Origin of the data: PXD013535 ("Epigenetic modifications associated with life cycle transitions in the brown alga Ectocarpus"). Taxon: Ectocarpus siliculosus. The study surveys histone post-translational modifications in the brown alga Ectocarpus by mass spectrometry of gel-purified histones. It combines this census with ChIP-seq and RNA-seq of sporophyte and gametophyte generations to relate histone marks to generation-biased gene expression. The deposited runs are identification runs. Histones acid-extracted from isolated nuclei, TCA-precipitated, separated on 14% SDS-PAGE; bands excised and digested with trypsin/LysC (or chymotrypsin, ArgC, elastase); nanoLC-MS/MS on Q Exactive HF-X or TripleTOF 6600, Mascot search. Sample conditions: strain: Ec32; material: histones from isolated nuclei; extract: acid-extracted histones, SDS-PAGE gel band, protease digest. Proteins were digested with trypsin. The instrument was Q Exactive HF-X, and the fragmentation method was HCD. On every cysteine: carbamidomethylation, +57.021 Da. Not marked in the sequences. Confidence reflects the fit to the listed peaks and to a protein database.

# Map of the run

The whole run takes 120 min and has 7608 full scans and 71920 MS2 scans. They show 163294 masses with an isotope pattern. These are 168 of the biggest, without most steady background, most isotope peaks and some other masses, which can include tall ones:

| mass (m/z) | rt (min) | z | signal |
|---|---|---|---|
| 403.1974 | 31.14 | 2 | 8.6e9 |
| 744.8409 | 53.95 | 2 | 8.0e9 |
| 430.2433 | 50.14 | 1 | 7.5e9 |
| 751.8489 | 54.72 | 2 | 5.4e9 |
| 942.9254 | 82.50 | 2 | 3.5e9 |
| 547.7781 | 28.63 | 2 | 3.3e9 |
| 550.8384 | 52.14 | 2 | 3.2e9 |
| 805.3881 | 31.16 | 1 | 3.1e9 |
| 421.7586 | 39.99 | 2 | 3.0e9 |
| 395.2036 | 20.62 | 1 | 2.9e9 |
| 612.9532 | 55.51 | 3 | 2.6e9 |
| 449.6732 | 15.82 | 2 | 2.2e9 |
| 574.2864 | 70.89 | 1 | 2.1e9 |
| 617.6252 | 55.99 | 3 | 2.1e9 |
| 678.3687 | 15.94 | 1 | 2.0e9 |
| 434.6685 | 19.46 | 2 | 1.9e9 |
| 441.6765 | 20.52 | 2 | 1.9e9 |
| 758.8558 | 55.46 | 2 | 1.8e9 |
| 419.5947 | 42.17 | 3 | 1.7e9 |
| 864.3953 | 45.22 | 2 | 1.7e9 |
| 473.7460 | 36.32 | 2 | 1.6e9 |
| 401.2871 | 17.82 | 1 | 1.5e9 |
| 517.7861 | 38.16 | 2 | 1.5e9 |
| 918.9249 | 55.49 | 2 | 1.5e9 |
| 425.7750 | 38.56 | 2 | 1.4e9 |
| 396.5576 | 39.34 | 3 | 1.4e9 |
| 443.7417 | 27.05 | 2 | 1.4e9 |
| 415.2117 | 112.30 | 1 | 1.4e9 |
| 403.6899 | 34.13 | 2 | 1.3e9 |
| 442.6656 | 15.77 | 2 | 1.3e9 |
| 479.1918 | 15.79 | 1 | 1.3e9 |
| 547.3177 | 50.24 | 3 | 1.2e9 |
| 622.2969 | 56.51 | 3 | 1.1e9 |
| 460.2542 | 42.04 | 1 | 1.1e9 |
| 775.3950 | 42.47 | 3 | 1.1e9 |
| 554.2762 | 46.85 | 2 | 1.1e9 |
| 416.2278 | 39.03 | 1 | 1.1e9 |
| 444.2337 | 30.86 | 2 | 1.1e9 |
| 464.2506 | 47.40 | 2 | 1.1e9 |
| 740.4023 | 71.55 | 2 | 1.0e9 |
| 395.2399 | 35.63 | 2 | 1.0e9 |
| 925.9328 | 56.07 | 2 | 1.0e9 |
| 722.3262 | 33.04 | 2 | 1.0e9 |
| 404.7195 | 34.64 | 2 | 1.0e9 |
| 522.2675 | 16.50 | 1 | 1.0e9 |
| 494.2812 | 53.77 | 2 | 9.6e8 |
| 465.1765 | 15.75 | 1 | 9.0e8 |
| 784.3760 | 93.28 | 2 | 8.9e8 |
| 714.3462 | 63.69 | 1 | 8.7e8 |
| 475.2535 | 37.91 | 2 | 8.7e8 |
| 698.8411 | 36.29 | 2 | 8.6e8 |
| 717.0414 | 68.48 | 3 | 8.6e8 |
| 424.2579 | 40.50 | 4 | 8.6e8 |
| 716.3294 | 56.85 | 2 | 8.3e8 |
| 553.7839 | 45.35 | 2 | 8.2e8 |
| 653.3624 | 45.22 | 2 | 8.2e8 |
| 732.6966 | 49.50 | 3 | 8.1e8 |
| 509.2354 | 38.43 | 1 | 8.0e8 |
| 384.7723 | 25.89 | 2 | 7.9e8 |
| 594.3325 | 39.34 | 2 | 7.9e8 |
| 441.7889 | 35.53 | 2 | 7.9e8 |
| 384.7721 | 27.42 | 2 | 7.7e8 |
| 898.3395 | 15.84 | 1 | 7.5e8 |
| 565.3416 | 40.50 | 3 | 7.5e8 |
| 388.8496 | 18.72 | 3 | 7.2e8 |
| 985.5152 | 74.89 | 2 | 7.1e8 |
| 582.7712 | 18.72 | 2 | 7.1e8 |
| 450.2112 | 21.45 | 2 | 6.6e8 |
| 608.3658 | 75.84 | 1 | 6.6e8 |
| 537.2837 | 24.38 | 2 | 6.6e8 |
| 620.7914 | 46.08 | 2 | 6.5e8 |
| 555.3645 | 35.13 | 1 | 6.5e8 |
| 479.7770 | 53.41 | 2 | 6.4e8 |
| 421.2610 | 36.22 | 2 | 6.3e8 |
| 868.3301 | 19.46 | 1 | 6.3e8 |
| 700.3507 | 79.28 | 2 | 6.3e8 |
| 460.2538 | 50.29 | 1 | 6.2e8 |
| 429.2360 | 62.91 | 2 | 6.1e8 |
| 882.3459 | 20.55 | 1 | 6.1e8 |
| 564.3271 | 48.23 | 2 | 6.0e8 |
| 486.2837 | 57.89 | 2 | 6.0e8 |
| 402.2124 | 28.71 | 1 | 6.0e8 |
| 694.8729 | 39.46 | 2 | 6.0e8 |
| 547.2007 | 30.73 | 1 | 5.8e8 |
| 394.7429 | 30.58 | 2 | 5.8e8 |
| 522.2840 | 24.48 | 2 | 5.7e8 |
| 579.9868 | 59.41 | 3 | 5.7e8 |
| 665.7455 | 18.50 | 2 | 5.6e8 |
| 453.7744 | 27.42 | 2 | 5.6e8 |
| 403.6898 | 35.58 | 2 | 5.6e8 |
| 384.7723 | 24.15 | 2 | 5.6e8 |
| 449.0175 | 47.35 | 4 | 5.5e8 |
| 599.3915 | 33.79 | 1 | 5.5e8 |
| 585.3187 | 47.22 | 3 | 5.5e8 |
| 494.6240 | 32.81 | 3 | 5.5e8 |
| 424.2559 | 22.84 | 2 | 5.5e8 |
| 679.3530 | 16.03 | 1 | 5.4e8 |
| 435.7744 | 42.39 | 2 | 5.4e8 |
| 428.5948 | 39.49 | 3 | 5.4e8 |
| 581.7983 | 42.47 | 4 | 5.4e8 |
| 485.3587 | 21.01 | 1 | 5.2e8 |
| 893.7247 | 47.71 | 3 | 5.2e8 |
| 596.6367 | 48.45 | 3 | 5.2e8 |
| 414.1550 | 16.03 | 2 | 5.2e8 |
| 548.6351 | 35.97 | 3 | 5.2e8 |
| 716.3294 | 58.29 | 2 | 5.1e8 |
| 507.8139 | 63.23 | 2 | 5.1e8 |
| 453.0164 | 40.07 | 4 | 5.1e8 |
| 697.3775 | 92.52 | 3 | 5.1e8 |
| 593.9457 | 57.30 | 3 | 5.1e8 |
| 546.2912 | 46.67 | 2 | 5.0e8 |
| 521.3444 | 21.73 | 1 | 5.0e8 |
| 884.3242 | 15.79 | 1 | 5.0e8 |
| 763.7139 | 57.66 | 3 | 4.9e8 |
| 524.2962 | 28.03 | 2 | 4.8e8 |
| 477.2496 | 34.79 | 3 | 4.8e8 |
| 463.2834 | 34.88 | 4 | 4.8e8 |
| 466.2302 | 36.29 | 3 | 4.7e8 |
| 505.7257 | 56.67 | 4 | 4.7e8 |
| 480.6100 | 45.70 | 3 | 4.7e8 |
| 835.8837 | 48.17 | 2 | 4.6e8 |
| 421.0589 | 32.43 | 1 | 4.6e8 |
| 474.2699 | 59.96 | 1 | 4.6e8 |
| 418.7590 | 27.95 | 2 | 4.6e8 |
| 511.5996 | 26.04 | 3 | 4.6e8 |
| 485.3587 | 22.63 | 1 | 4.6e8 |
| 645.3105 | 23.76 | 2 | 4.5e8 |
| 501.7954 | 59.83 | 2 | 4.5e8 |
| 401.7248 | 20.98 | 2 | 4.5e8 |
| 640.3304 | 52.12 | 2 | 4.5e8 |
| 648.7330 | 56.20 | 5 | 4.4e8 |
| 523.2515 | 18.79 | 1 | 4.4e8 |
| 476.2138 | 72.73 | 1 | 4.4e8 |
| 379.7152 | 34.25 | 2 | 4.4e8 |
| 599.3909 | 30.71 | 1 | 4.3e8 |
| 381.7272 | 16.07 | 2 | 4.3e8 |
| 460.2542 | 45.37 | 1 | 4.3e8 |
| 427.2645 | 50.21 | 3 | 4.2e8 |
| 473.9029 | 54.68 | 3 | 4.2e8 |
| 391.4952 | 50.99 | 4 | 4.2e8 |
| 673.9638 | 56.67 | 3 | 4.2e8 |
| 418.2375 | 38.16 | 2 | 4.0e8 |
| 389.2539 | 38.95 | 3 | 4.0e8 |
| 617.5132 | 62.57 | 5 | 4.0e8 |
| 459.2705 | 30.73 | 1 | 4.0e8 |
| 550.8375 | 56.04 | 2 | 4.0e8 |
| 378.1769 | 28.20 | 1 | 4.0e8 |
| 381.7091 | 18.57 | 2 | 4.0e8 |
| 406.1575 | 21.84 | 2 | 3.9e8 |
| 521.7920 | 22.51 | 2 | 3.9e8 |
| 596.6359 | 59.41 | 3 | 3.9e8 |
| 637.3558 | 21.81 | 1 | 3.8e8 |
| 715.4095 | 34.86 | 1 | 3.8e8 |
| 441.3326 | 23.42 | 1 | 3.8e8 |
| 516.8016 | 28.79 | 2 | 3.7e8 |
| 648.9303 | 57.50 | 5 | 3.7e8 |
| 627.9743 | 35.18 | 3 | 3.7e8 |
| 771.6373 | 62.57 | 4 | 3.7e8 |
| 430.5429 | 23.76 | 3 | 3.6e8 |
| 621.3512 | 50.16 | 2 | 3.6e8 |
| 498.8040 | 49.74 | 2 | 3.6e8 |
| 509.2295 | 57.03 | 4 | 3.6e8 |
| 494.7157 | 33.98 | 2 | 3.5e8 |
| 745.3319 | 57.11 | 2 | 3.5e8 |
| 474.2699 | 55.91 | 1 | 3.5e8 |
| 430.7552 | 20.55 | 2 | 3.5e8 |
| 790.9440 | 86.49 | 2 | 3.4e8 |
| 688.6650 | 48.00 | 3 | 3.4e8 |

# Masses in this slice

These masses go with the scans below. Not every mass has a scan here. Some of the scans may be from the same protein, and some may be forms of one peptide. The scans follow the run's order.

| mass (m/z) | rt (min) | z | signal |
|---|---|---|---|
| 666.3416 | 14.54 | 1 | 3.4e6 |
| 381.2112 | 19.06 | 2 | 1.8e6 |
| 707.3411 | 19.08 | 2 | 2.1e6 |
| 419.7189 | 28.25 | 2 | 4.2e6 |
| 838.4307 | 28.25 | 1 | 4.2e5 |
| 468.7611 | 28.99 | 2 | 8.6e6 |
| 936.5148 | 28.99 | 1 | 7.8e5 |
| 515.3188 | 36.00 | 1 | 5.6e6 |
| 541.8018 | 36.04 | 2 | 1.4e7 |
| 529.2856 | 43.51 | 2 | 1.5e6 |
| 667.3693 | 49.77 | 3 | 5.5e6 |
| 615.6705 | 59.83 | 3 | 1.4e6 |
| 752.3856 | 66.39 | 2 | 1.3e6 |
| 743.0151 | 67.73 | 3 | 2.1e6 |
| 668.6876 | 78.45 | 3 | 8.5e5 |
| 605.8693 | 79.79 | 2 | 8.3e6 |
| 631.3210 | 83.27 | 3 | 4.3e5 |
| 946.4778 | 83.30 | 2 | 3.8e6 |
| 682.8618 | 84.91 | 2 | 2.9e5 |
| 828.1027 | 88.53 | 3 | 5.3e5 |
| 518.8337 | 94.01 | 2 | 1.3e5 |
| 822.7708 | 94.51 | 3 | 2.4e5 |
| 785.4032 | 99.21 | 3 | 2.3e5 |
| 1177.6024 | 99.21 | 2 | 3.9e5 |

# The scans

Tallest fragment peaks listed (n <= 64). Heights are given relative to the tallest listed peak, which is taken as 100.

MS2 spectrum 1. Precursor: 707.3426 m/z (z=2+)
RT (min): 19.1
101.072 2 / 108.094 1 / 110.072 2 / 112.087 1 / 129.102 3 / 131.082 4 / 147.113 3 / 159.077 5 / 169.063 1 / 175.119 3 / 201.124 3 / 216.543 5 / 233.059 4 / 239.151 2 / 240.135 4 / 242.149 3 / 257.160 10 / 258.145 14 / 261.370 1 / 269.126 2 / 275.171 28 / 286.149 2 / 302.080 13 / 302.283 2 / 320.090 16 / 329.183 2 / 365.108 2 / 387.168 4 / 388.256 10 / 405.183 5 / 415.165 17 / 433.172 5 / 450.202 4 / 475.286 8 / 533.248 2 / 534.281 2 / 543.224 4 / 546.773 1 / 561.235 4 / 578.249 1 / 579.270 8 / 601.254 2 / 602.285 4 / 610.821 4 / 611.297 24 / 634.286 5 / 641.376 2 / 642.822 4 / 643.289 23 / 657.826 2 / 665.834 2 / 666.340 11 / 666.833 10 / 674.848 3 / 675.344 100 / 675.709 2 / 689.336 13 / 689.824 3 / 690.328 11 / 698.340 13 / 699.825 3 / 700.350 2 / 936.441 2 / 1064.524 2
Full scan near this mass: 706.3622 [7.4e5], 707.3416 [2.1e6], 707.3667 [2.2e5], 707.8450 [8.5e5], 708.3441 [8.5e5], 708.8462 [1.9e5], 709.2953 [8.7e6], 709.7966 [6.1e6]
Fragment annotation: -
Proposed sequence: no confident match

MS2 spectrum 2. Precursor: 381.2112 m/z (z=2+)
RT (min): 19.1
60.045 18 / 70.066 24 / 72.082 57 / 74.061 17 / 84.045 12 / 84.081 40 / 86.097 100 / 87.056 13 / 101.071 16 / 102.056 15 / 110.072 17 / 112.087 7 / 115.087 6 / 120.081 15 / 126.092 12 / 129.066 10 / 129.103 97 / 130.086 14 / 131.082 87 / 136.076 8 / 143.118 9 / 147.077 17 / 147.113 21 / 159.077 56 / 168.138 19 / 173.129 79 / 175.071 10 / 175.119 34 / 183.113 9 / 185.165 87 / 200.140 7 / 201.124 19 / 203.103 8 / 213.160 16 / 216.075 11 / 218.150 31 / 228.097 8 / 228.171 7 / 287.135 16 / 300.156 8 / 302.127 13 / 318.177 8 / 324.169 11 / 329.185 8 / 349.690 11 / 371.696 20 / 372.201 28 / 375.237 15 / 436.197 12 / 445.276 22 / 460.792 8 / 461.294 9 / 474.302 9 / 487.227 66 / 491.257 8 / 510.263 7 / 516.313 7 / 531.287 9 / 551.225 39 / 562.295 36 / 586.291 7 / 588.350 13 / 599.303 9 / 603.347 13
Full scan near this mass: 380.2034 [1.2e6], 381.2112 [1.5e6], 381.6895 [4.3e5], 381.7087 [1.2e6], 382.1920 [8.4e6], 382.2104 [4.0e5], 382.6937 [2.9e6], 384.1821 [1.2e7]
Fragment annotation: 218.150 y(2)+ | 445.276 y(5)+ | 516.313 y(6)+ | 603.347 y(7)+ | 159.077 b(2)+ | 200.140 y(2)-H2O+ | 201.124 y(2)-NH3+ | 329.185 y(8)-NH3++ | 228.097 b(3)-H2O+ | 60.045 a(1)+ | 131.082 a(2)+ | 372.201 parent-H2O++ | 287.135 int. ASAG | 72.082 imm. V | 84.081 imm. K-NH3
Proposed sequence: SASAGAVKA (high)

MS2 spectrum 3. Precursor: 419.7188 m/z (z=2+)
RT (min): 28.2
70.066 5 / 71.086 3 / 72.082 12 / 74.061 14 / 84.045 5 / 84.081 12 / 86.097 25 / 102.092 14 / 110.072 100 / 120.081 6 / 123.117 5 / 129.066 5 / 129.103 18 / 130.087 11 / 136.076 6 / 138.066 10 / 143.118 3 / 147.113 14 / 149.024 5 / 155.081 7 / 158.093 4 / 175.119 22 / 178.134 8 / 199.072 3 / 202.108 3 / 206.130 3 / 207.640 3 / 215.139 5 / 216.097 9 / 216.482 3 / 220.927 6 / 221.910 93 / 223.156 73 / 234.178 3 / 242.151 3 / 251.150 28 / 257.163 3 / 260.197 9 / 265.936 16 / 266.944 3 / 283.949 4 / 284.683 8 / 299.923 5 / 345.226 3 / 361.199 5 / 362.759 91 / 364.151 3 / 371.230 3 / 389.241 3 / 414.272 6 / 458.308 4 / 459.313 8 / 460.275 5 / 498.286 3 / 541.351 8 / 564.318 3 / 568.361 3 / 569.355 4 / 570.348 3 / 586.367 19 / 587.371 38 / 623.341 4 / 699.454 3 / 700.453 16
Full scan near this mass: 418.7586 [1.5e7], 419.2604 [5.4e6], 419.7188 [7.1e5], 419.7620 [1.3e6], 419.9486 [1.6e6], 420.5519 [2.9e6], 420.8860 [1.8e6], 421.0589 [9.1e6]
Fragment annotation: 147.113 y(1)+ | 260.197 y(2)+ | 389.241 y(3)+ | 460.275 y(4)+ | 623.341 y(5)+ | 216.097 b(2)+ | 129.103 y(1)-H2O+ | 130.087 y(1)-NH3+ | 371.230 y(3)-H2O+ | 199.072 b(2)-NH3+ | 74.061 a(1)+ | 84.045 imm. E-H2O | 84.081 imm. K-NH3 | 86.097 imm. L/I | 136.076 imm. Y
Proposed sequence: TNYAELK (fairly high)
Likely co-fragmented peptide: HIQLAVR/2 at m/z 418.76, with 175.119 y(1)+ | 251.150 b(2)+ | 345.226 y(3)+ | 458.308 y(4)+ | 586.367 y(5)+ | 699.454 y(6)+

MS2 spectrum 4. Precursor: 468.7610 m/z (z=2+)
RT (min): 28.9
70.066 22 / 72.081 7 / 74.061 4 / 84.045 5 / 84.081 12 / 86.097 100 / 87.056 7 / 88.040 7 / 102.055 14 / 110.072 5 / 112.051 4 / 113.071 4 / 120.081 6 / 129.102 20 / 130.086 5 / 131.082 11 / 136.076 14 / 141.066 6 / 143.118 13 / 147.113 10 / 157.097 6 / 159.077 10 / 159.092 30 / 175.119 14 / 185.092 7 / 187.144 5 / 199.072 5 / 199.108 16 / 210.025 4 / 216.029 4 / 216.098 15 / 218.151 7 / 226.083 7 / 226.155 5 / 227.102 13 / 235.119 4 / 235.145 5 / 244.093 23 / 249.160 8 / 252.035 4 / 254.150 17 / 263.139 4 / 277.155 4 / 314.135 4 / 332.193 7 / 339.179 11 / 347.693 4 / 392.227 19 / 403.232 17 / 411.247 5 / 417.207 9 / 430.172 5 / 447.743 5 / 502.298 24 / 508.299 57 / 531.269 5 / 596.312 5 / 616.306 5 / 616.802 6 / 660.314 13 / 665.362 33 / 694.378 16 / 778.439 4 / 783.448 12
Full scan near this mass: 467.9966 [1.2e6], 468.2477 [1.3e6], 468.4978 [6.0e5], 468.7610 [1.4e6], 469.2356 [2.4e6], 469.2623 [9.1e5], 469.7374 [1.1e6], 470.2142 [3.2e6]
Fragment annotation: 147.113 y(1)+ | 218.151 y(2)+ | 332.193 y(3)+ | 403.232 y(4)+ | 502.298 y(5)+ | 665.362 y(6)+ | 778.439 y(7)+ | 159.077 b(2)+ | 129.102 y(1)-H2O+ | 130.086 y(1)-NH3+ | 141.066 b(2)-H2O+ | 254.150 b(3)-H2O+ | 131.082 a(2)+ | 72.081 imm. V | 74.061 imm. T | 84.081 imm. K-NH3 | 86.097 imm. L/I | 87.056 imm. N | 136.076 imm. Y
Proposed sequence: GTIYVANAK (high)

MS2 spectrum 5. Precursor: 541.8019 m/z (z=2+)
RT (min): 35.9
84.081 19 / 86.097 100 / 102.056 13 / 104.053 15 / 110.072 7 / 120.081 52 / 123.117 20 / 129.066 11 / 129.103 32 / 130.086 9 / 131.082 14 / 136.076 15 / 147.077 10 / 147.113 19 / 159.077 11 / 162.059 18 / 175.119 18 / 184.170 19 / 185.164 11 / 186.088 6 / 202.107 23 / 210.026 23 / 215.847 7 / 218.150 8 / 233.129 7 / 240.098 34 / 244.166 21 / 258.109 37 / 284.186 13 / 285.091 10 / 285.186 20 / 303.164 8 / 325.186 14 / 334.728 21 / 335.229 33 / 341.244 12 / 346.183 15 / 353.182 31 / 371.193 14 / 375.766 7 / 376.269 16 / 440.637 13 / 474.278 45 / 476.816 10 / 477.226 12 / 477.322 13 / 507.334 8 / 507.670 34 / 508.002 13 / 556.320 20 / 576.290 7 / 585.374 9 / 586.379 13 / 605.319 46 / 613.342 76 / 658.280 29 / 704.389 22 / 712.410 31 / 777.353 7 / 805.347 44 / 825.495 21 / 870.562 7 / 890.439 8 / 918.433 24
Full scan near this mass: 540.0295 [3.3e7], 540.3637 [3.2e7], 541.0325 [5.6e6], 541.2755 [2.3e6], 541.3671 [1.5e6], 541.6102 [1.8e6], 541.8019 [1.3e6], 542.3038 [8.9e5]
Fragment annotation: 175.119 y(1)+ | 556.320 y(6)+ | 613.342 y(7)+ | 712.410 y(8)+ | 825.495 y(9)+ | 258.109 b(2)+ | 371.193 b(3)+ | 240.098 b(2)-H2O+ | 353.182 b(3)-H2O+ | 102.056 a(1)+ | 325.186 int. VGPA | 86.097 imm. L/I
Proposed sequence: EQLVGPAAAAR (high)

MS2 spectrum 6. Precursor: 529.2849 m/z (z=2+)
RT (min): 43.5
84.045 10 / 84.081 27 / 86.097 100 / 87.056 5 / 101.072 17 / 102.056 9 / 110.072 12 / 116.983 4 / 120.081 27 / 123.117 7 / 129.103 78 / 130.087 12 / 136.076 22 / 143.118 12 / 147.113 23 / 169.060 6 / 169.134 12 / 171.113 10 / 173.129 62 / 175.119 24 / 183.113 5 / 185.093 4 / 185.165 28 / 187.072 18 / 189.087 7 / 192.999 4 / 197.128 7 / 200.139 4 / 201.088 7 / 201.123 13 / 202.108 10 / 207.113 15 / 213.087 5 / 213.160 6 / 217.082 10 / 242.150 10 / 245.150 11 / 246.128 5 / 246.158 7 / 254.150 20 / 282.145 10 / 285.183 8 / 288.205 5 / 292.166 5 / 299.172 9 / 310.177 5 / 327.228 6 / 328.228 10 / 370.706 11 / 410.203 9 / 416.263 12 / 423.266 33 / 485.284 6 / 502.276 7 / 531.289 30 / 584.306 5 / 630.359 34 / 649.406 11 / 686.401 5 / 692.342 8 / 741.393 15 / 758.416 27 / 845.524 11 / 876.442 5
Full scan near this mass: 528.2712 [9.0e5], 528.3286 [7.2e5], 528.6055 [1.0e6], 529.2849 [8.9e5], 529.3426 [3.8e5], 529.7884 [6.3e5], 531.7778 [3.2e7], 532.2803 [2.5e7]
Fragment annotation: 175.119 y(1)+ | 288.205 y(2)+ | 416.263 y(3)+ | 531.289 y(4)+ | 630.359 y(5)+ | 758.416 y(6)+ | 187.072 b(2)+ | 741.393 y(6)-NH3+ | 370.706 y(6)-H2O++ | 169.060 b(2)-H2O+ | 282.145 b(3)-H2O+ | 410.203 b(4)-H2O+ | 102.056 a(1)+ | 299.172 int. GIQ | 84.045 imm. E-H2O | 86.097 imm. L/I | 101.072 imm. Q
Proposed sequence: EGIQVDQIR (high)

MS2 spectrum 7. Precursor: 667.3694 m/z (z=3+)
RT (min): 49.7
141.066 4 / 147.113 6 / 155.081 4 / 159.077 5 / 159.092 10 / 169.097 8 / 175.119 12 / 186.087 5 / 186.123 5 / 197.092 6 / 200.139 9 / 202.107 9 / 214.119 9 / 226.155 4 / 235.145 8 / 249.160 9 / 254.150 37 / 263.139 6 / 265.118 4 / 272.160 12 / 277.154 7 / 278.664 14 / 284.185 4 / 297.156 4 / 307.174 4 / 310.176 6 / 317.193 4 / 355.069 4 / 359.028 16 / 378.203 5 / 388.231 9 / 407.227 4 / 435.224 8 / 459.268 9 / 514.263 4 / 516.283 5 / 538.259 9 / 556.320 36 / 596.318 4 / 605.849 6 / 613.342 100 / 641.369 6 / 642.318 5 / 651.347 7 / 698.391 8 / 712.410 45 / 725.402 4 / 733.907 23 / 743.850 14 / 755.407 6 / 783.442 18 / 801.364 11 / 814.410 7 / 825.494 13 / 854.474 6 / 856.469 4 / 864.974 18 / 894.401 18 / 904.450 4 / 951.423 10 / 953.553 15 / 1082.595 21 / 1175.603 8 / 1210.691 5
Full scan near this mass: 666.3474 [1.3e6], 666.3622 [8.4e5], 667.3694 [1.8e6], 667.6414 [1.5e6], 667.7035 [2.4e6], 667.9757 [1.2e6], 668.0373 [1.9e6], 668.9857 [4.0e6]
Against scan 5, this peptide measures about 917.50 Da heavier. The peaks in common include scan 5's y(1)+, y(6)+, y(7)+, y(8)+ and y(9)+. Moved by the same mass: scan 5's b(2)+ to 1175.603 (b(11)+ here).
Fragment annotation: 175.119 y(1)+ | 317.193 y(3)+ | 388.231 y(4)+ | 459.268 y(5)+ | 556.320 y(6)+ | 278.664 y(6)++ | 613.342 y(7)+ | 307.174 y(7)++ | 712.410 y(8)+ | 825.494 y(9)+ | 953.553 y(10)+ | 1082.595 y(11)+ | 1210.691 y(12)+ | 605.849 y(12)++ | 641.369 y(13)++ | 698.391 y(14)++ | 733.907 y(15)++ | 783.442 y(16)++ | 864.974 y(17)++ | 159.077 b(2)+ | 272.160 b(3)+ | 435.224 b(4)+ | 1175.603 b(11)+ | 596.318 y(7)-NH3+ | 141.066 b(2)-H2O+ | 254.150 b(3)-H2O+ | 516.283 b(5)-H2O+ | 407.227 a(4)+ | 155.081 int. GP | 169.097 int. PA | 186.087 int. AN | 200.139 int. AK | 214.119 int. AAA | 235.145 int. YV-CO | 249.160 int. IY-CO | 263.139 int. YV | 277.154 int. IY | 297.156 int. GPAA | 378.203 int. TIY
Proposed sequence: GTIYVANAKEQLVGPAAAAR (high)

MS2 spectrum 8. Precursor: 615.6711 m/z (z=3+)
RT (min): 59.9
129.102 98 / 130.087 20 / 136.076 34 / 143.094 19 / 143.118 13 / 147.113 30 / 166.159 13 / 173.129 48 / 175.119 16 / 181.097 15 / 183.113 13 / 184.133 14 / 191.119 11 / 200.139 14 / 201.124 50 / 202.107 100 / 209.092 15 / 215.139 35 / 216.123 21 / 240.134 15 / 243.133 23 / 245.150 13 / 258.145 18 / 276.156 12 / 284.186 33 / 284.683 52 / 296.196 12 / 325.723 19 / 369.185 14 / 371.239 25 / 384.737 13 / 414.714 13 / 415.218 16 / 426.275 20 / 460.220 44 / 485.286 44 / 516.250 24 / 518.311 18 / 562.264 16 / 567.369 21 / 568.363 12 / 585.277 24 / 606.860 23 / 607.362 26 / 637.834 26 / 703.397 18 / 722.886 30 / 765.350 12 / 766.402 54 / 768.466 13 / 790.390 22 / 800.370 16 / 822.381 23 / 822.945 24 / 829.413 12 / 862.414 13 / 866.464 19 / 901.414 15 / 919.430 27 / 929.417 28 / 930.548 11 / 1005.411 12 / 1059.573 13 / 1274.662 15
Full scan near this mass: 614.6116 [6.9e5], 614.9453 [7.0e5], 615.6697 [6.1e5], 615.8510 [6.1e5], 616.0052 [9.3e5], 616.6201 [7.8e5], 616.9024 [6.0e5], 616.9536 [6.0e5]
Fragment annotation: 147.113 y(1)+ | 276.156 y(2)+ | 703.397 y(6)+ | 1059.573 y(9)+ | 1274.662 y(11)+ | 637.834 y(11)++ | 722.886 y(13)++ | 766.402 y(14)++ | 822.945 y(15)++ | 866.464 y(16)++ | 201.124 b(2)+ | 129.102 y(1)-H2O+ | 130.087 y(1)-NH3+ | 258.145 y(2)-H2O+ | 183.113 b(2)-H2O+ | 296.196 b(3)-H2O+ | 173.129 a(2)+
Proposed sequence: LSLSGLSQENIAKEVEK (high)

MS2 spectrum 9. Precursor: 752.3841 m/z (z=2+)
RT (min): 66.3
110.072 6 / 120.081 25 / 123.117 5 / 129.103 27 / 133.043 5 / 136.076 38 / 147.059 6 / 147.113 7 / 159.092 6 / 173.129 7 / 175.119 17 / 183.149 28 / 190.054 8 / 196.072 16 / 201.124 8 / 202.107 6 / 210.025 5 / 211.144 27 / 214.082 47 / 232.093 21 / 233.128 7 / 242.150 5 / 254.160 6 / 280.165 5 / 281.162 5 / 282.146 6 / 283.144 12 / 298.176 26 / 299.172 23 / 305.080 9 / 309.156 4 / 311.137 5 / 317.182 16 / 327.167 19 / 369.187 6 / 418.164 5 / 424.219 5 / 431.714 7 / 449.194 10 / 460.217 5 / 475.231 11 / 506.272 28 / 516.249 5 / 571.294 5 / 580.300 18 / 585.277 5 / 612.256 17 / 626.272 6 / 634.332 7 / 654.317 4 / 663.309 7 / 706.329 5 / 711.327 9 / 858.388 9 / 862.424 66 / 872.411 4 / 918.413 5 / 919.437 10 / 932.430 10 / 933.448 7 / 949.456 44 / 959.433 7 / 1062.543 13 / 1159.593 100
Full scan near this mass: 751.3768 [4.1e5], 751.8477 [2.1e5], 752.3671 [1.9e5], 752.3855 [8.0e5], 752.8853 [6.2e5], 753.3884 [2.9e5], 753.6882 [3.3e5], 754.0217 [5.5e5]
Fragment annotation: 175.119 y(1)+ | 506.272 y(4)+ | 634.332 y(5)+ | 862.424 y(7)+ | 431.714 y(7)++ | 949.456 y(8)+ | 475.231 y(8)++ | 1062.543 y(9)+ | 1159.593 y(10)+ | 580.300 y(10)++ | 232.093 b(3)+ | 932.430 y(8)-NH3+ | 571.294 y(10)-H2O++ | 214.082 b(3)-H2O+ | 327.167 b(4)-H2O+ | 424.219 b(5)-H2O+ | 173.129 int. SL-CO | 183.149 int. LP-CO | 201.124 int. SL | 211.144 int. LP | 280.165 int. SLP-H2O | 298.176 int. SLP | 460.217 int. QPSF | 120.081 imm. F
Proposed sequence: GSSLPLSPMQPSFR (high)

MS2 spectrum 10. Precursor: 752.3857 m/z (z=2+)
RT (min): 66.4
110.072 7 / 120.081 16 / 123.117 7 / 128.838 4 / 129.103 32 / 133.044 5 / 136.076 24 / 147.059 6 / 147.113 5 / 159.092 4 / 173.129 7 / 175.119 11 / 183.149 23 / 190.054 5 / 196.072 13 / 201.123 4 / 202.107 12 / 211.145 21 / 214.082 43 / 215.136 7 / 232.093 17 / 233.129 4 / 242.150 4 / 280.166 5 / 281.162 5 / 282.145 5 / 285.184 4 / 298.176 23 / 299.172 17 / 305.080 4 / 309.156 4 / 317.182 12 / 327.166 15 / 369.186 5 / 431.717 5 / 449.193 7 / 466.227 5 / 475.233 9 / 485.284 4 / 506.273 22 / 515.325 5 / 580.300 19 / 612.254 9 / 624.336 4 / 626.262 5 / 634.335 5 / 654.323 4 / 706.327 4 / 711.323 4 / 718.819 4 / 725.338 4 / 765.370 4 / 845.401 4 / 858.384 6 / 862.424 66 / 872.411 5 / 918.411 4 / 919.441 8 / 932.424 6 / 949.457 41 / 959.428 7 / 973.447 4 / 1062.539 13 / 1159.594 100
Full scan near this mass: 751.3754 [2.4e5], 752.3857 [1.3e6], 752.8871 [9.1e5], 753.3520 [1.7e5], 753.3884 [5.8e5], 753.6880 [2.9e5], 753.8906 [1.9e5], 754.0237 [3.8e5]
The same precursor as scan 9 and at about the same time. The peaks in common include scan 9's y(5)+, y(7)+, y(7)++, y(8)+, y(8)++, y(9)+, y(10)+ and y(10)++.
Fragment annotation: 175.119 y(1)+ | 506.273 y(4)+ | 634.335 y(5)+ | 765.370 y(6)+ | 862.424 y(7)+ | 431.717 y(7)++ | 949.457 y(8)+ | 475.233 y(8)++ | 1062.539 y(9)+ | 1159.594 y(10)+ | 580.300 y(10)++ | 232.093 b(3)+ | 845.401 y(7)-NH3+ | 932.424 y(8)-NH3+ | 466.227 y(8)-H2O++ | 214.082 b(3)-H2O+ | 327.166 b(4)-H2O+ | 624.336 b(7)-H2O+ | 173.129 int. SL-CO | 183.149 int. LP-CO | 201.123 int. SL | 211.145 int. LP | 280.166 int. SLP-H2O | 298.176 int. SLP | 120.081 imm. F
Proposed sequence: GSSLPLSPMQPSFR (high)

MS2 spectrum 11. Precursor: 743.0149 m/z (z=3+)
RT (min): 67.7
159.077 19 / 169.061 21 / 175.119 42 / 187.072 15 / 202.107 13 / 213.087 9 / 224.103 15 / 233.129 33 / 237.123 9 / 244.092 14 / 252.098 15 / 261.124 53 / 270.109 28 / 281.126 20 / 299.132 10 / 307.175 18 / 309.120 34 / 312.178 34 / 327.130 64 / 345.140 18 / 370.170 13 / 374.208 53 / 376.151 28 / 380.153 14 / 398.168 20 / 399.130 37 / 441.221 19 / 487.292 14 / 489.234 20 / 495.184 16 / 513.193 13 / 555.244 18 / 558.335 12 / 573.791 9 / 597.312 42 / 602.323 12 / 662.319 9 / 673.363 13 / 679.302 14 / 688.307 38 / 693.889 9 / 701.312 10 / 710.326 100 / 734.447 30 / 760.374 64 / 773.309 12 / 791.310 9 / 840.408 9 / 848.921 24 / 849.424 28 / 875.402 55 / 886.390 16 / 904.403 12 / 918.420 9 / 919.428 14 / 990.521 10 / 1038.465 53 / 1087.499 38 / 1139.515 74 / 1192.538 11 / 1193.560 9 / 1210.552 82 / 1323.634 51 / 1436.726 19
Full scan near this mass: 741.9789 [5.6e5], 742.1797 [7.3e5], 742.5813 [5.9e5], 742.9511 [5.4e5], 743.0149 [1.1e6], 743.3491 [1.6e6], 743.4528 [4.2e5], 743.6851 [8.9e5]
Fragment annotation: 175.119 y(1)+ | 312.178 y(2)+ | 441.221 y(3)+ | 597.312 y(5)+ | 760.374 y(6)+ | 875.402 y(7)+ | 1038.465 y(8)+ | 1139.515 y(9)+ | 1210.552 y(10)+ | 1323.634 y(11)+ | 662.319 y(11)++ | 1436.726 y(12)+ | 848.921 y(14)++ | 187.072 b(2)+ | 345.140 b(4)+ | 904.403 b(9)+ | 1192.538 y(10)-H2O+ | 840.408 y(14)-NH3++ | 169.061 b(2)-H2O+ | 270.109 b(3)-H2O+ | 327.130 b(4)-H2O+ | 398.168 b(5)-H2O+ | 513.193 b(6)-H2O+ | 773.309 b(8)-H2O+ | 886.390 b(9)-H2O+ | 159.077 a(2)+ | 213.087 int. DP | 233.129 int. PY-CO | 244.092 int. GAD | 261.124 int. PY | 374.208 int. PYL | 376.151 int. DPY | 487.292 int. PYLL | 489.234 int. DPYL | 849.424 y(14)++ iso1
Proposed sequence: EGTGADPYLLATYDYGVEHR (high)

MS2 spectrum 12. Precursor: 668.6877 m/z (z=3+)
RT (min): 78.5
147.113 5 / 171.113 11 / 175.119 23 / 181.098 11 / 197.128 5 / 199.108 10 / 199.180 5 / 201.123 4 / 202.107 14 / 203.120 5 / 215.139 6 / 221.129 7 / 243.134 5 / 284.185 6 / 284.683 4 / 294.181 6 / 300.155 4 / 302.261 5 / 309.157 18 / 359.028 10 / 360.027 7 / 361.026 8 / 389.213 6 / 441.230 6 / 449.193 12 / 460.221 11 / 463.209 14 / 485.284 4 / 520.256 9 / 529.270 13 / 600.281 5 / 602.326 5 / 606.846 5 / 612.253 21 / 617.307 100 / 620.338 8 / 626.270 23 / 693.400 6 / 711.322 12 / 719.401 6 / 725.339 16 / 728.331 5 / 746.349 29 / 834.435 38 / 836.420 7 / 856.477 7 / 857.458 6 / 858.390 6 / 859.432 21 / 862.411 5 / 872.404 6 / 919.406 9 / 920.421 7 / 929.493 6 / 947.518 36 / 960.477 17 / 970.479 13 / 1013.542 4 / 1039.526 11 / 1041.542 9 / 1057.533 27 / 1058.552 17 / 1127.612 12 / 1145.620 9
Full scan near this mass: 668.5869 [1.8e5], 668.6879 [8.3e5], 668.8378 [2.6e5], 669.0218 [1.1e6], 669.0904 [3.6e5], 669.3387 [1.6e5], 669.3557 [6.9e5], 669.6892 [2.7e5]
Fragment annotation: 175.119 y(1)+ | 389.213 y(3)+ | 520.256 y(4)+ | 617.307 y(5)+ | 309.157 y(5)++ | 746.349 y(6)+ | 859.432 y(7)+ | 960.477 y(8)+ | 1057.533 y(9)+ | 529.270 y(9)++ | 620.338 b(6)+ | 719.401 b(7)+ | 834.435 b(8)+ | 947.518 b(9)+ | 1145.620 b(11)+ | 600.281 y(5)-NH3+ | 300.155 y(5)-H2O++ | 1039.526 y(9)-H2O+ | 602.326 b(6)-H2O+ | 1127.612 b(11)-H2O+ | 171.113 int. IG | 181.098 int. PT-H2O | 197.128 int. TL-H2O | 199.108 int. PT | 215.139 int. TL | 243.134 int. LE
Proposed sequence: KIGSFSVDLPTLEPMVDR (high)

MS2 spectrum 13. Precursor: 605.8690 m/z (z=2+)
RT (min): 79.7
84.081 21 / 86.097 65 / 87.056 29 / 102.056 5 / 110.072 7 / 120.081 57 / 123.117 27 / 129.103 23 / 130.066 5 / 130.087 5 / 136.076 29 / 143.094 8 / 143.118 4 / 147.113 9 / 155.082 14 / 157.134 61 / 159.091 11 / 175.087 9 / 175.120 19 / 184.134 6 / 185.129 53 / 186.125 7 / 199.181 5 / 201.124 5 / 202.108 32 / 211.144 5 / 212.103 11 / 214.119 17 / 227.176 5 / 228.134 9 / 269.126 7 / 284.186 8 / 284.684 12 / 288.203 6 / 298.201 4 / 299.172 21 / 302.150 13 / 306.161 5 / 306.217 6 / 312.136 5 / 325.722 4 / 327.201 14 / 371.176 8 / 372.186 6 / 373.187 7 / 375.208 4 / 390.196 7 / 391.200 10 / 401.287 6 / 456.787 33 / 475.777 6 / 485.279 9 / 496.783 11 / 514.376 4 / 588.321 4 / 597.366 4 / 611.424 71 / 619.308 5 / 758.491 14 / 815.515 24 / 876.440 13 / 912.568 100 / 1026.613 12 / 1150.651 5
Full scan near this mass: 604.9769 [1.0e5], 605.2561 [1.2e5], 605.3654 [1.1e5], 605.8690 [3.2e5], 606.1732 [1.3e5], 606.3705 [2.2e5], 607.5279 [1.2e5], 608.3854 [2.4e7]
Fragment annotation: 175.120 y(1)+ | 288.203 y(2)+ | 401.287 y(3)+ | 514.376 y(4)+ | 611.424 y(5)+ | 306.217 y(5)++ | 758.491 y(6)+ | 815.515 y(7)+ | 912.568 y(8)+ | 456.787 y(8)++ | 1026.613 y(9)+ | 185.129 b(2)+ | 299.172 b(3)+ | 157.134 a(2)+ | 155.082 int. PG | 199.181 int. IL-CO | 211.144 int. PI | 212.103 int. NP | 227.176 int. IL | 228.134 int. LN | 269.126 int. NPG | 302.150 int. PGF | 86.097 imm. L/I | 87.056 imm. N | 120.081 imm. F
Proposed sequence: ALNPGFPILLR (high)

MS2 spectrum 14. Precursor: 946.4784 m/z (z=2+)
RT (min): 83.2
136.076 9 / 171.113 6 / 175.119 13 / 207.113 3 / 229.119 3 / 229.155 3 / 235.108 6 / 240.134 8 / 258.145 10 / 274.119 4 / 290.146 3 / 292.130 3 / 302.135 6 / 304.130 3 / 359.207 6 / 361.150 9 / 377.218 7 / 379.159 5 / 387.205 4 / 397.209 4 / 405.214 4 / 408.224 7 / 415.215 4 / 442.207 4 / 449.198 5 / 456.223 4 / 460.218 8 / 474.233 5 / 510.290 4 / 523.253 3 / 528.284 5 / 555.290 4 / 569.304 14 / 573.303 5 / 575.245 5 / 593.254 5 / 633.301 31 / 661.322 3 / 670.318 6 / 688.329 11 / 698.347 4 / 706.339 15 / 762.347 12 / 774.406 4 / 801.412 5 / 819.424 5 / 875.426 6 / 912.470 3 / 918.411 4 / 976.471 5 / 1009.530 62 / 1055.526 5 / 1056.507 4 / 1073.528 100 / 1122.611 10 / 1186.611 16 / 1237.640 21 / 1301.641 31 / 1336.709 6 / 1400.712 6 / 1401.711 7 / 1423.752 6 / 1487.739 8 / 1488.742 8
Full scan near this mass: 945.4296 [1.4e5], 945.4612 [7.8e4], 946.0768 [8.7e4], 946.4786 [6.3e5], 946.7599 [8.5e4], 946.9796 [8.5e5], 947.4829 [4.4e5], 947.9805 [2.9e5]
Fragment annotation: 175.119 y(1)+ | 290.146 y(2)+ | 633.301 y(5)+ | 762.347 y(6)+ | 875.426 y(7)+ | 976.471 y(8)+ | 1073.528 y(9)+ | 1186.611 y(10)+ | 1301.641 y(11)+ | 1400.712 y(12)+ | 1487.739 y(13)+ | 171.113 b(2)+ | 258.145 b(3)+ | 405.214 b(4)+ | 706.339 b(7)+ | 819.424 b(8)+ | 569.304 y(5)-CH4SO+ | 698.347 y(6)-CH4SO+ | 1009.530 y(9)-CH4SO+ | 1055.526 y(9)-H2O+ | 1056.507 y(9)-NH3+ | 1122.611 y(10)-CH4SO+ | 1237.640 y(11)-CH4SO+ | 1336.709 y(12)-CH4SO+ | 240.134 b(3)-H2O+ | 387.205 b(4)-H2O+ | 474.233 b(5)-H2O+ | 573.303 b(6)-H2O+ | 688.329 b(7)-H2O+ | 801.412 b(8)-H2O+ | 377.218 a(4)+ | 207.113 int. SF-CO | 229.119 int. DL | 235.108 int. SF | 274.119 int. GSF-H2O | 292.130 int. GSF | 302.135 int. SVD | 379.159 int. GSFS | 1401.711 y(12)+ iso1 | 1488.742 y(13)+ iso1
Proposed sequence: IGSFSVDLPTLEPM[Oxidation]VDR (high)

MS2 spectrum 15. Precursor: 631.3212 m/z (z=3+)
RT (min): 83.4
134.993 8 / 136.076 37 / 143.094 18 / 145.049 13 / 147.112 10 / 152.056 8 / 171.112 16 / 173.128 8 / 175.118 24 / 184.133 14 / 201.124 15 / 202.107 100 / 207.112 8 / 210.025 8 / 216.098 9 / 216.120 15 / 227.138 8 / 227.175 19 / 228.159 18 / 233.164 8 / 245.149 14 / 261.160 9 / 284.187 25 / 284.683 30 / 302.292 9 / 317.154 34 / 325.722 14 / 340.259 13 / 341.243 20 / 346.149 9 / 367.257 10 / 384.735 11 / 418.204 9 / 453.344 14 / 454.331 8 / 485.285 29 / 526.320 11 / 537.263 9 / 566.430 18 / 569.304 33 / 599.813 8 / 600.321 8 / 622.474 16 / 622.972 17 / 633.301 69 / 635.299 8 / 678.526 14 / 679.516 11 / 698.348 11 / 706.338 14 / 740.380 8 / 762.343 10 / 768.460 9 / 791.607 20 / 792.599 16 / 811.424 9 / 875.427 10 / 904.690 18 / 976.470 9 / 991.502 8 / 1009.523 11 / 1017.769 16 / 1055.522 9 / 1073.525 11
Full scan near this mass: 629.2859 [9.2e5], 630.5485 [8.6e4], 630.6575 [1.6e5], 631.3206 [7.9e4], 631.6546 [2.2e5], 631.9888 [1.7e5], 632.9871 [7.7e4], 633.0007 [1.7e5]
The same neutral mass as scan 14, in a different charge state and at about the same time. Shared peaks include that scan's b(2)+, b(7)+, y(1)+, y(5)+, y(6)+, y(7)+, y(8)+ and y(9)+.
Fragment annotation: 175.118 y(1)+ | 633.301 y(5)+ | 317.154 y(5)++ | 762.343 y(6)+ | 875.427 y(7)+ | 976.470 y(8)+ | 1073.525 y(9)+ | 537.263 y(9)++ | 171.112 b(2)+ | 706.338 b(7)+ | 569.304 y(5)-CH4SO+ | 698.348 y(6)-CH4SO+ | 811.424 y(7)-CH4SO+ | 1009.523 y(9)-CH4SO+ | 1055.522 y(9)-H2O+
Proposed sequence: IGSFSVDLPTLEPM[Oxidation]VDR (high)

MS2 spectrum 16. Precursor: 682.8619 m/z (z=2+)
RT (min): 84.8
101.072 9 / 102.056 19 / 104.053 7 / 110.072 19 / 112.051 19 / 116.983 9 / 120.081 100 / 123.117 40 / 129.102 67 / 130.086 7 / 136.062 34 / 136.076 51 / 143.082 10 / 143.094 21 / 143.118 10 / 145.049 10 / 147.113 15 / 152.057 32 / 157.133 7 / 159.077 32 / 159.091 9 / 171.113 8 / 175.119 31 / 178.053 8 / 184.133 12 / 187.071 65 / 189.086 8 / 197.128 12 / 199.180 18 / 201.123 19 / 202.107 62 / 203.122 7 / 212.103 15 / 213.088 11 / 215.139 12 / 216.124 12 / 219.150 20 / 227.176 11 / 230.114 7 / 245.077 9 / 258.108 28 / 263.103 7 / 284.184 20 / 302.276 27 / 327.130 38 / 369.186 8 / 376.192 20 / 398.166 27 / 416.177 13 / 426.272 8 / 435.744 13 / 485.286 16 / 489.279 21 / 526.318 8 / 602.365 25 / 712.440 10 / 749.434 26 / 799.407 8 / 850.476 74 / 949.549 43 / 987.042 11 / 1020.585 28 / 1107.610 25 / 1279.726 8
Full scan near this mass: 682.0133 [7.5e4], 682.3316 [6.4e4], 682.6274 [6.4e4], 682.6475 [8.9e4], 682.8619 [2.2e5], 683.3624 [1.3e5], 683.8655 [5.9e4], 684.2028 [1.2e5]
Fragment annotation: 175.119 y(1)+ | 376.192 y(3)+ | 489.279 y(4)+ | 602.365 y(5)+ | 749.434 y(6)+ | 850.476 y(7)+ | 949.549 y(8)+ | 1020.585 y(9)+ | 1107.610 y(10)+ | 187.071 b(2)+ | 258.108 b(3)+ | 416.177 b(5)+ | 327.130 b(4)-H2O+ | 398.166 b(5)-H2O+ | 159.077 a(2)+ | 230.114 a(3)+ | 143.082 int. AA | 143.118 int. AV-CO | 171.113 int. AV | 199.180 int. LL-CO | 201.123 int. VT | 227.176 int. LL | 120.081 imm. F
Proposed sequence: DAASAVTFLLSNR (high)

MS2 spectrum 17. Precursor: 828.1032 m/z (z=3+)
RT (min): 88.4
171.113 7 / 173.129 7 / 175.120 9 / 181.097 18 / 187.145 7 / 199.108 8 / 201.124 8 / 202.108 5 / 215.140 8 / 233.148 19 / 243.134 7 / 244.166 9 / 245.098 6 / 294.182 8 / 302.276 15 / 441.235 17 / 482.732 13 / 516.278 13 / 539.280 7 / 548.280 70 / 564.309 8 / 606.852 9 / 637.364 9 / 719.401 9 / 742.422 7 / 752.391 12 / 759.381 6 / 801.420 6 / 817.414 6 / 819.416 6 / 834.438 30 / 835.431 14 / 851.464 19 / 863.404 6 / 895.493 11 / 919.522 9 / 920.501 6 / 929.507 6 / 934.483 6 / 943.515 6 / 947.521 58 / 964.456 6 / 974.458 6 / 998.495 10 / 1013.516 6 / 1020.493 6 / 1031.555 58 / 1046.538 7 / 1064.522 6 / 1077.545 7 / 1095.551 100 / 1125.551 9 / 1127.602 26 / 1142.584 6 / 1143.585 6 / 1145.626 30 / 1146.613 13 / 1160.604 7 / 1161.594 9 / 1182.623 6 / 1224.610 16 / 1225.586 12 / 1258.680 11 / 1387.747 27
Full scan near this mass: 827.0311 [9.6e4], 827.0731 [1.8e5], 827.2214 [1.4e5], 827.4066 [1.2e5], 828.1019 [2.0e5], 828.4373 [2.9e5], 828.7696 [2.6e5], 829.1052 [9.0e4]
Relative to scan 12, this peptide measures about 478.25 Da heavier. Recurring here: scan 12's b(7)+, b(8)+, b(9)+ and b(11)+. Shifted by that mass, divided by the ion's charge: that scan's y(4)+ to 998.495 (y(8)+ here), y(5)+ to 1095.551 (y(9)+ here), y(5)++ to 548.280 (y(9)++ here), y(6)+ to 1224.610 (y(10)+ here).
Fragment annotation: 233.148 y(2)+ | 637.364 y(5)+ | 752.391 y(6)+ | 851.464 y(7)+ | 998.495 y(8)+ | 1095.551 y(9)+ | 548.280 y(9)++ | 1224.610 y(10)+ | 719.401 b(7)+ | 834.438 b(8)+ | 947.521 b(9)+ | 1145.626 b(11)+ | 1258.680 b(12)+ | 1387.747 b(13)+ | 215.140 y(2)-H2O+ | 1031.555 y(9)-CH4SO+ | 1077.545 y(9)-H2O+ | 539.280 y(9)-H2O++ | 759.381 y(13)-H2O++ | 516.278 b(5)-NH3+ | 817.414 b(8)-NH3+ | 929.507 b(9)-H2O+ | 1127.602 b(11)-H2O+ | 564.309 b(11)-H2O++ | 919.522 a(9)+ | 171.113 int. IG | 181.097 int. PT-H2O | 199.108 int. PT | 243.134 int. LE | 441.235 int. PTLE
Proposed sequence: KIGSFSVDLPTLEPM[Oxidation]VDRTFTL (high)

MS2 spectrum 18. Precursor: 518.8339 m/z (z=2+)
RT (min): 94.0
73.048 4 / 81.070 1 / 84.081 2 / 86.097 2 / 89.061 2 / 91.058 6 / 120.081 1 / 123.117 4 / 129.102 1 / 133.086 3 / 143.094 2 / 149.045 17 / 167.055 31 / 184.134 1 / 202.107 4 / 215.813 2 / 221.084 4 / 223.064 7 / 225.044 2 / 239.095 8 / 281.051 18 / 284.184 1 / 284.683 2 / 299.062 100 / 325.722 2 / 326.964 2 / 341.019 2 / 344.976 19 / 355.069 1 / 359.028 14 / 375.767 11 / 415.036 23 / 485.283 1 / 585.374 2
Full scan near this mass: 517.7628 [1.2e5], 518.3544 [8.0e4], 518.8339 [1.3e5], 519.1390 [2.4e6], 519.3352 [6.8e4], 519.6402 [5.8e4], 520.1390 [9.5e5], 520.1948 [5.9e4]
Fragment annotation: -
Proposed sequence: unknown

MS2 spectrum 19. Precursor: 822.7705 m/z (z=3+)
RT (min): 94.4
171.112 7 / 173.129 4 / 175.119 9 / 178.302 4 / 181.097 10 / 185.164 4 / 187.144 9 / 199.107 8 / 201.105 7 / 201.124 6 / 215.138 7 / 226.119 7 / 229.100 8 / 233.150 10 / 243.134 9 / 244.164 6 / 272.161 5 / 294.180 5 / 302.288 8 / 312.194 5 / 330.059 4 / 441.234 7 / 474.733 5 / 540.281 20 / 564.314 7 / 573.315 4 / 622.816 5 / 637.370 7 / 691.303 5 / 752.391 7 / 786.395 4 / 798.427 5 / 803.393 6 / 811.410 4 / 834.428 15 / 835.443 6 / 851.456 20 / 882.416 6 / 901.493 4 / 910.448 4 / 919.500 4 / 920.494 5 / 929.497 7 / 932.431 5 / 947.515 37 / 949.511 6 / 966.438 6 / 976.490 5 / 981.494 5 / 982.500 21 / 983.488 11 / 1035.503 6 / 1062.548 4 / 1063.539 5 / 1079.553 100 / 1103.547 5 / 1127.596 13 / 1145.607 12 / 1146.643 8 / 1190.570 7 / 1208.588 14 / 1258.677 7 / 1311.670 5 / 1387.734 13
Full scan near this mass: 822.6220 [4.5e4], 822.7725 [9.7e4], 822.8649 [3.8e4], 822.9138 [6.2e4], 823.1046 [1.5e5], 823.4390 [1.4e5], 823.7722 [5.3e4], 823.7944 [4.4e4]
Relative to scan 17, this peptide measures about 16.00 Da lighter. The peaks in common include scan 17's b(8)+, b(9)+, b(11)+, b(13)+, y(2)+, y(5)+, y(6)+ and y(7)+. Moved by the same mass, divided by the ion's charge: that scan's y(8)+ to 982.500, y(9)+ to 1079.553, y(9)++ to 540.281, y(10)+ to 1208.588.
Fragment annotation: 233.150 y(2)+ | 637.370 y(5)+ | 752.391 y(6)+ | 851.456 y(7)+ | 982.500 y(8)+ | 1079.553 y(9)+ | 540.281 y(9)++ | 1208.588 y(10)+ | 834.428 b(8)+ | 947.515 b(9)+ | 1145.607 b(11)+ | 573.315 b(11)++ | 1387.734 b(13)+ | 215.138 y(2)-H2O+ | 1062.548 y(9)-NH3+ | 1190.570 y(10)-H2O+ | 929.497 b(9)-H2O+ | 1127.596 b(11)-H2O+ | 564.314 b(11)-H2O++ | 171.112 int. IG | 181.097 int. PT-H2O | 199.107 int. PT | 201.105 int. PM-CO | 229.100 int. PM | 243.134 int. LE | 294.180 int. LPT-H2O | 312.194 int. LPT | 441.234 int. PTLE
Proposed sequence: KIGSFSVDLPTLEPMVDRTFTL (fairly high)

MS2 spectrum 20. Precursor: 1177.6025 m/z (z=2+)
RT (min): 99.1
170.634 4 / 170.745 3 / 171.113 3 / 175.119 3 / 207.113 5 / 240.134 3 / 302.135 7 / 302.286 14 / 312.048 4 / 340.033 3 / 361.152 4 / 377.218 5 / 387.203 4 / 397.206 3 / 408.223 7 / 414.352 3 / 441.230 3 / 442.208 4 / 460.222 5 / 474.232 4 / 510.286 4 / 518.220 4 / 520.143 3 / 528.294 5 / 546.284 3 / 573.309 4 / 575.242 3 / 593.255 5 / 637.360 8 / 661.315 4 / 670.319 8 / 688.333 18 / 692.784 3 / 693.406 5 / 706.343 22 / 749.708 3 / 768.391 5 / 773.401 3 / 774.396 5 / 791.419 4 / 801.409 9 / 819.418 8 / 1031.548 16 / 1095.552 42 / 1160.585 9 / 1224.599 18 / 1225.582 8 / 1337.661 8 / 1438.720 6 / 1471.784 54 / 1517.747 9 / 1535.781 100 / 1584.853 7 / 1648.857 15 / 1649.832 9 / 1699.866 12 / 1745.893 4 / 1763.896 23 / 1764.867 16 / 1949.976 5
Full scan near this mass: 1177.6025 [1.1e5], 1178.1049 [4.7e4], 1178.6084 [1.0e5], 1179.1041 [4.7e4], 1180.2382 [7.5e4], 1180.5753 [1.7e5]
Against scan 17, the neutral mass is about 128.10 Da lighter. Recurring here: that scan's y(5)+, y(9)+ and y(10)+. Shifted by that mass: that scan's b(8)+ to 706.343 (b(7)+ here), b(9)+ to 819.418 (b(8)+ here).
Fragment annotation: 637.360 y(5)+ | 1095.552 y(9)+ | 1224.599 y(10)+ | 1337.661 y(11)+ | 1438.720 y(12)+ | 1535.781 y(13)+ | 768.391 y(13)++ | 1648.857 y(14)+ | 1763.896 y(15)+ | 1949.976 y(17)+ | 171.113 b(2)+ | 706.343 b(7)+ | 819.418 b(8)+ | 1031.548 y(9)-CH4SO+ | 1160.585 y(10)-CH4SO+ | 1471.784 y(13)-CH4SO+ | 1517.747 y(13)-H2O+ | 1584.853 y(14)-CH4SO+ | 1745.893 y(15)-H2O+ | 240.134 b(3)-H2O+ | 387.203 b(4)-H2O+ | 474.232 b(5)-H2O+ | 573.309 b(6)-H2O+ | 688.333 b(7)-H2O+ | 801.409 b(8)-H2O+ | 302.135 int. SVD
Proposed sequence: IGSFSVDLPTLEPM[Oxidation]VDRTFTL (high)

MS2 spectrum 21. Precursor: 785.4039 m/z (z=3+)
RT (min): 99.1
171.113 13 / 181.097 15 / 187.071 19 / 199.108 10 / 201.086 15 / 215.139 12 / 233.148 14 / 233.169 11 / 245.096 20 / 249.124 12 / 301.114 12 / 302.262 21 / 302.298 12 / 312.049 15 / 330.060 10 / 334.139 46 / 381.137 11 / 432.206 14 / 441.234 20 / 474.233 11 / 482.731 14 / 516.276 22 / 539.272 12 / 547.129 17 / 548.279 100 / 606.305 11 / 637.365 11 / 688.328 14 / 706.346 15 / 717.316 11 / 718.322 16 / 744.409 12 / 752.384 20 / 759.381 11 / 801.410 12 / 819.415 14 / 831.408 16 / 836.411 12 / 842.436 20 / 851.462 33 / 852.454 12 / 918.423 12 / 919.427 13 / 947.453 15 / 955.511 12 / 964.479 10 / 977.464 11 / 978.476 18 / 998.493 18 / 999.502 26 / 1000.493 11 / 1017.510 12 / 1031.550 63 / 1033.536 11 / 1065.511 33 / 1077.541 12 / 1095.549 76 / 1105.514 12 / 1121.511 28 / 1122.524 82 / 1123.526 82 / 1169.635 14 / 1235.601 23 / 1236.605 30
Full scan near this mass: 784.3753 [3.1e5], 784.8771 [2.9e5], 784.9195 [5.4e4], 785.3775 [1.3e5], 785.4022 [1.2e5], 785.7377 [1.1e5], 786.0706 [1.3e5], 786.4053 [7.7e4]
Same neutral mass as scan 20, at another charge and at about the same time. Shared peaks include that scan's b(2)+, b(7)+, b(8)+, y(5)+ and y(9)+.
Fragment annotation: 233.148 y(2)+ | 637.365 y(5)+ | 752.384 y(6)+ | 851.462 y(7)+ | 998.493 y(8)+ | 1095.549 y(9)+ | 548.279 y(9)++ | 171.113 b(2)+ | 706.346 b(7)+ | 819.415 b(8)+ | 1017.510 b(10)+ | 215.139 y(2)-H2O+ | 1031.550 y(9)-CH4SO+ | 1077.541 y(9)-H2O+ | 516.276 y(9)-CH4SO++ | 539.272 y(9)-H2O++ | 759.381 y(13)-H2O++ | 474.233 b(5)-H2O+ | 688.328 b(7)-H2O+ | 801.410 b(8)-H2O+ | 999.502 b(10)-H2O+ | 441.234 int. PTLE
Proposed sequence: IGSFSVDLPTLEPM[Oxidation]VDRTFTL (high)

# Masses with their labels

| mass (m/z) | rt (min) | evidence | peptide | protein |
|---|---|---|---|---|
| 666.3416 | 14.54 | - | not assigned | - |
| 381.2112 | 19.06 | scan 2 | SASAGAVKA | Ribosomal protein/NADH dehydrogenase domain-containing protein (D7G6C8) |
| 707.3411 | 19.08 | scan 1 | not assigned | - |
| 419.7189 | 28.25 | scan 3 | TNYAELK | Ribosomal protein/NADH dehydrogenase domain-containing protein (D7G6C8) |
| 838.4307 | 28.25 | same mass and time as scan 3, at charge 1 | TNYAELK | Ribosomal protein/NADH dehydrogenase domain-containing protein (D7G6C8) |
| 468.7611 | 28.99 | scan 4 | GTIYVANAK | Uncharacterized protein (D8LUC9) |
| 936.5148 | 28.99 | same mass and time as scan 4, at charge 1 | GTIYVANAK | Uncharacterized protein (D8LUC9) |
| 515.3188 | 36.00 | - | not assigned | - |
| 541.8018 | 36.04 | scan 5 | EQLVGPAAAAR | Uncharacterized protein (D8LUC9) |
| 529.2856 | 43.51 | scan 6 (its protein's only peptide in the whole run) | EGIQVDQIR | Ubiquitin-like domain-containing protein (D8LTN8) (rests on one peptide) |
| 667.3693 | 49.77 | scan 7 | GTIYVANAKEQLVGPAAAAR | Uncharacterized protein (D8LUC9) |
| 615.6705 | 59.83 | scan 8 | LSLSGLSQENIAKEVEK | Ribosomal protein/NADH dehydrogenase domain-containing protein (D7G6C8) |
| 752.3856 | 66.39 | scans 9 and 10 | GSSLPLSPMQPSFR | Ribosomal protein/NADH dehydrogenase domain-containing protein (D7G6C8) |
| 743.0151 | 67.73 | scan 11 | EGTGADPYLLATYDYGVEHR | Ribosomal protein/NADH dehydrogenase domain-containing protein (D7G6C8) |
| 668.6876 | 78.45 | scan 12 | KIGSFSVDLPTLEPMVDR | Uncharacterized protein (D8LUC9) |
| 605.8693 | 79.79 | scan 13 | ALNPGFPILLR | Ribosomal protein/NADH dehydrogenase domain-containing protein (D7G6C8) |
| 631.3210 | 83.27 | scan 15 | IGSFSVDLPTLEPM[Oxidation]VDR | Uncharacterized protein (D8LUC9) |
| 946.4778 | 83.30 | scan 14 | IGSFSVDLPTLEPM[Oxidation]VDR | Uncharacterized protein (D8LUC9) |
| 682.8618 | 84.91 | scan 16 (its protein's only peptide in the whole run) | DAASAVTFLLSNR | Myosin-like protein (D8LLV4) (rests on one peptide) |
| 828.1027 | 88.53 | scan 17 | KIGSFSVDLPTLEPM[Oxidation]VDRTFTL | Uncharacterized protein (D8LUC9) |
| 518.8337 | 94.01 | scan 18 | not assigned | - |
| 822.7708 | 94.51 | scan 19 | KIGSFSVDLPTLEPMVDRTFTL | Uncharacterized protein (D8LUC9) |
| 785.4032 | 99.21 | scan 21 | IGSFSVDLPTLEPM[Oxidation]VDRTFTL | Uncharacterized protein (D8LUC9) |
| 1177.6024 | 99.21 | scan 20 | IGSFSVDLPTLEPM[Oxidation]VDRTFTL | Uncharacterized protein (D8LUC9) |

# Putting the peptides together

- Scans 2, 3, 8, 9, 10, 11 and 13: 6 peptides of Ribosomal protein/NADH dehydrogenase domain-containing protein (Esi_0073_0112, D7G6C8). These scans cover residues 34-88 and 93-115 of its 115 residues.
- Scans 4, 5, 7, 12, 14, 15, 17, 19, 20 and 21: 7 peptides of Uncharacterized protein (Esi_0099_0098, D8LUC9). These scans cover residues 128-147 and 149-170 of its 170 residues.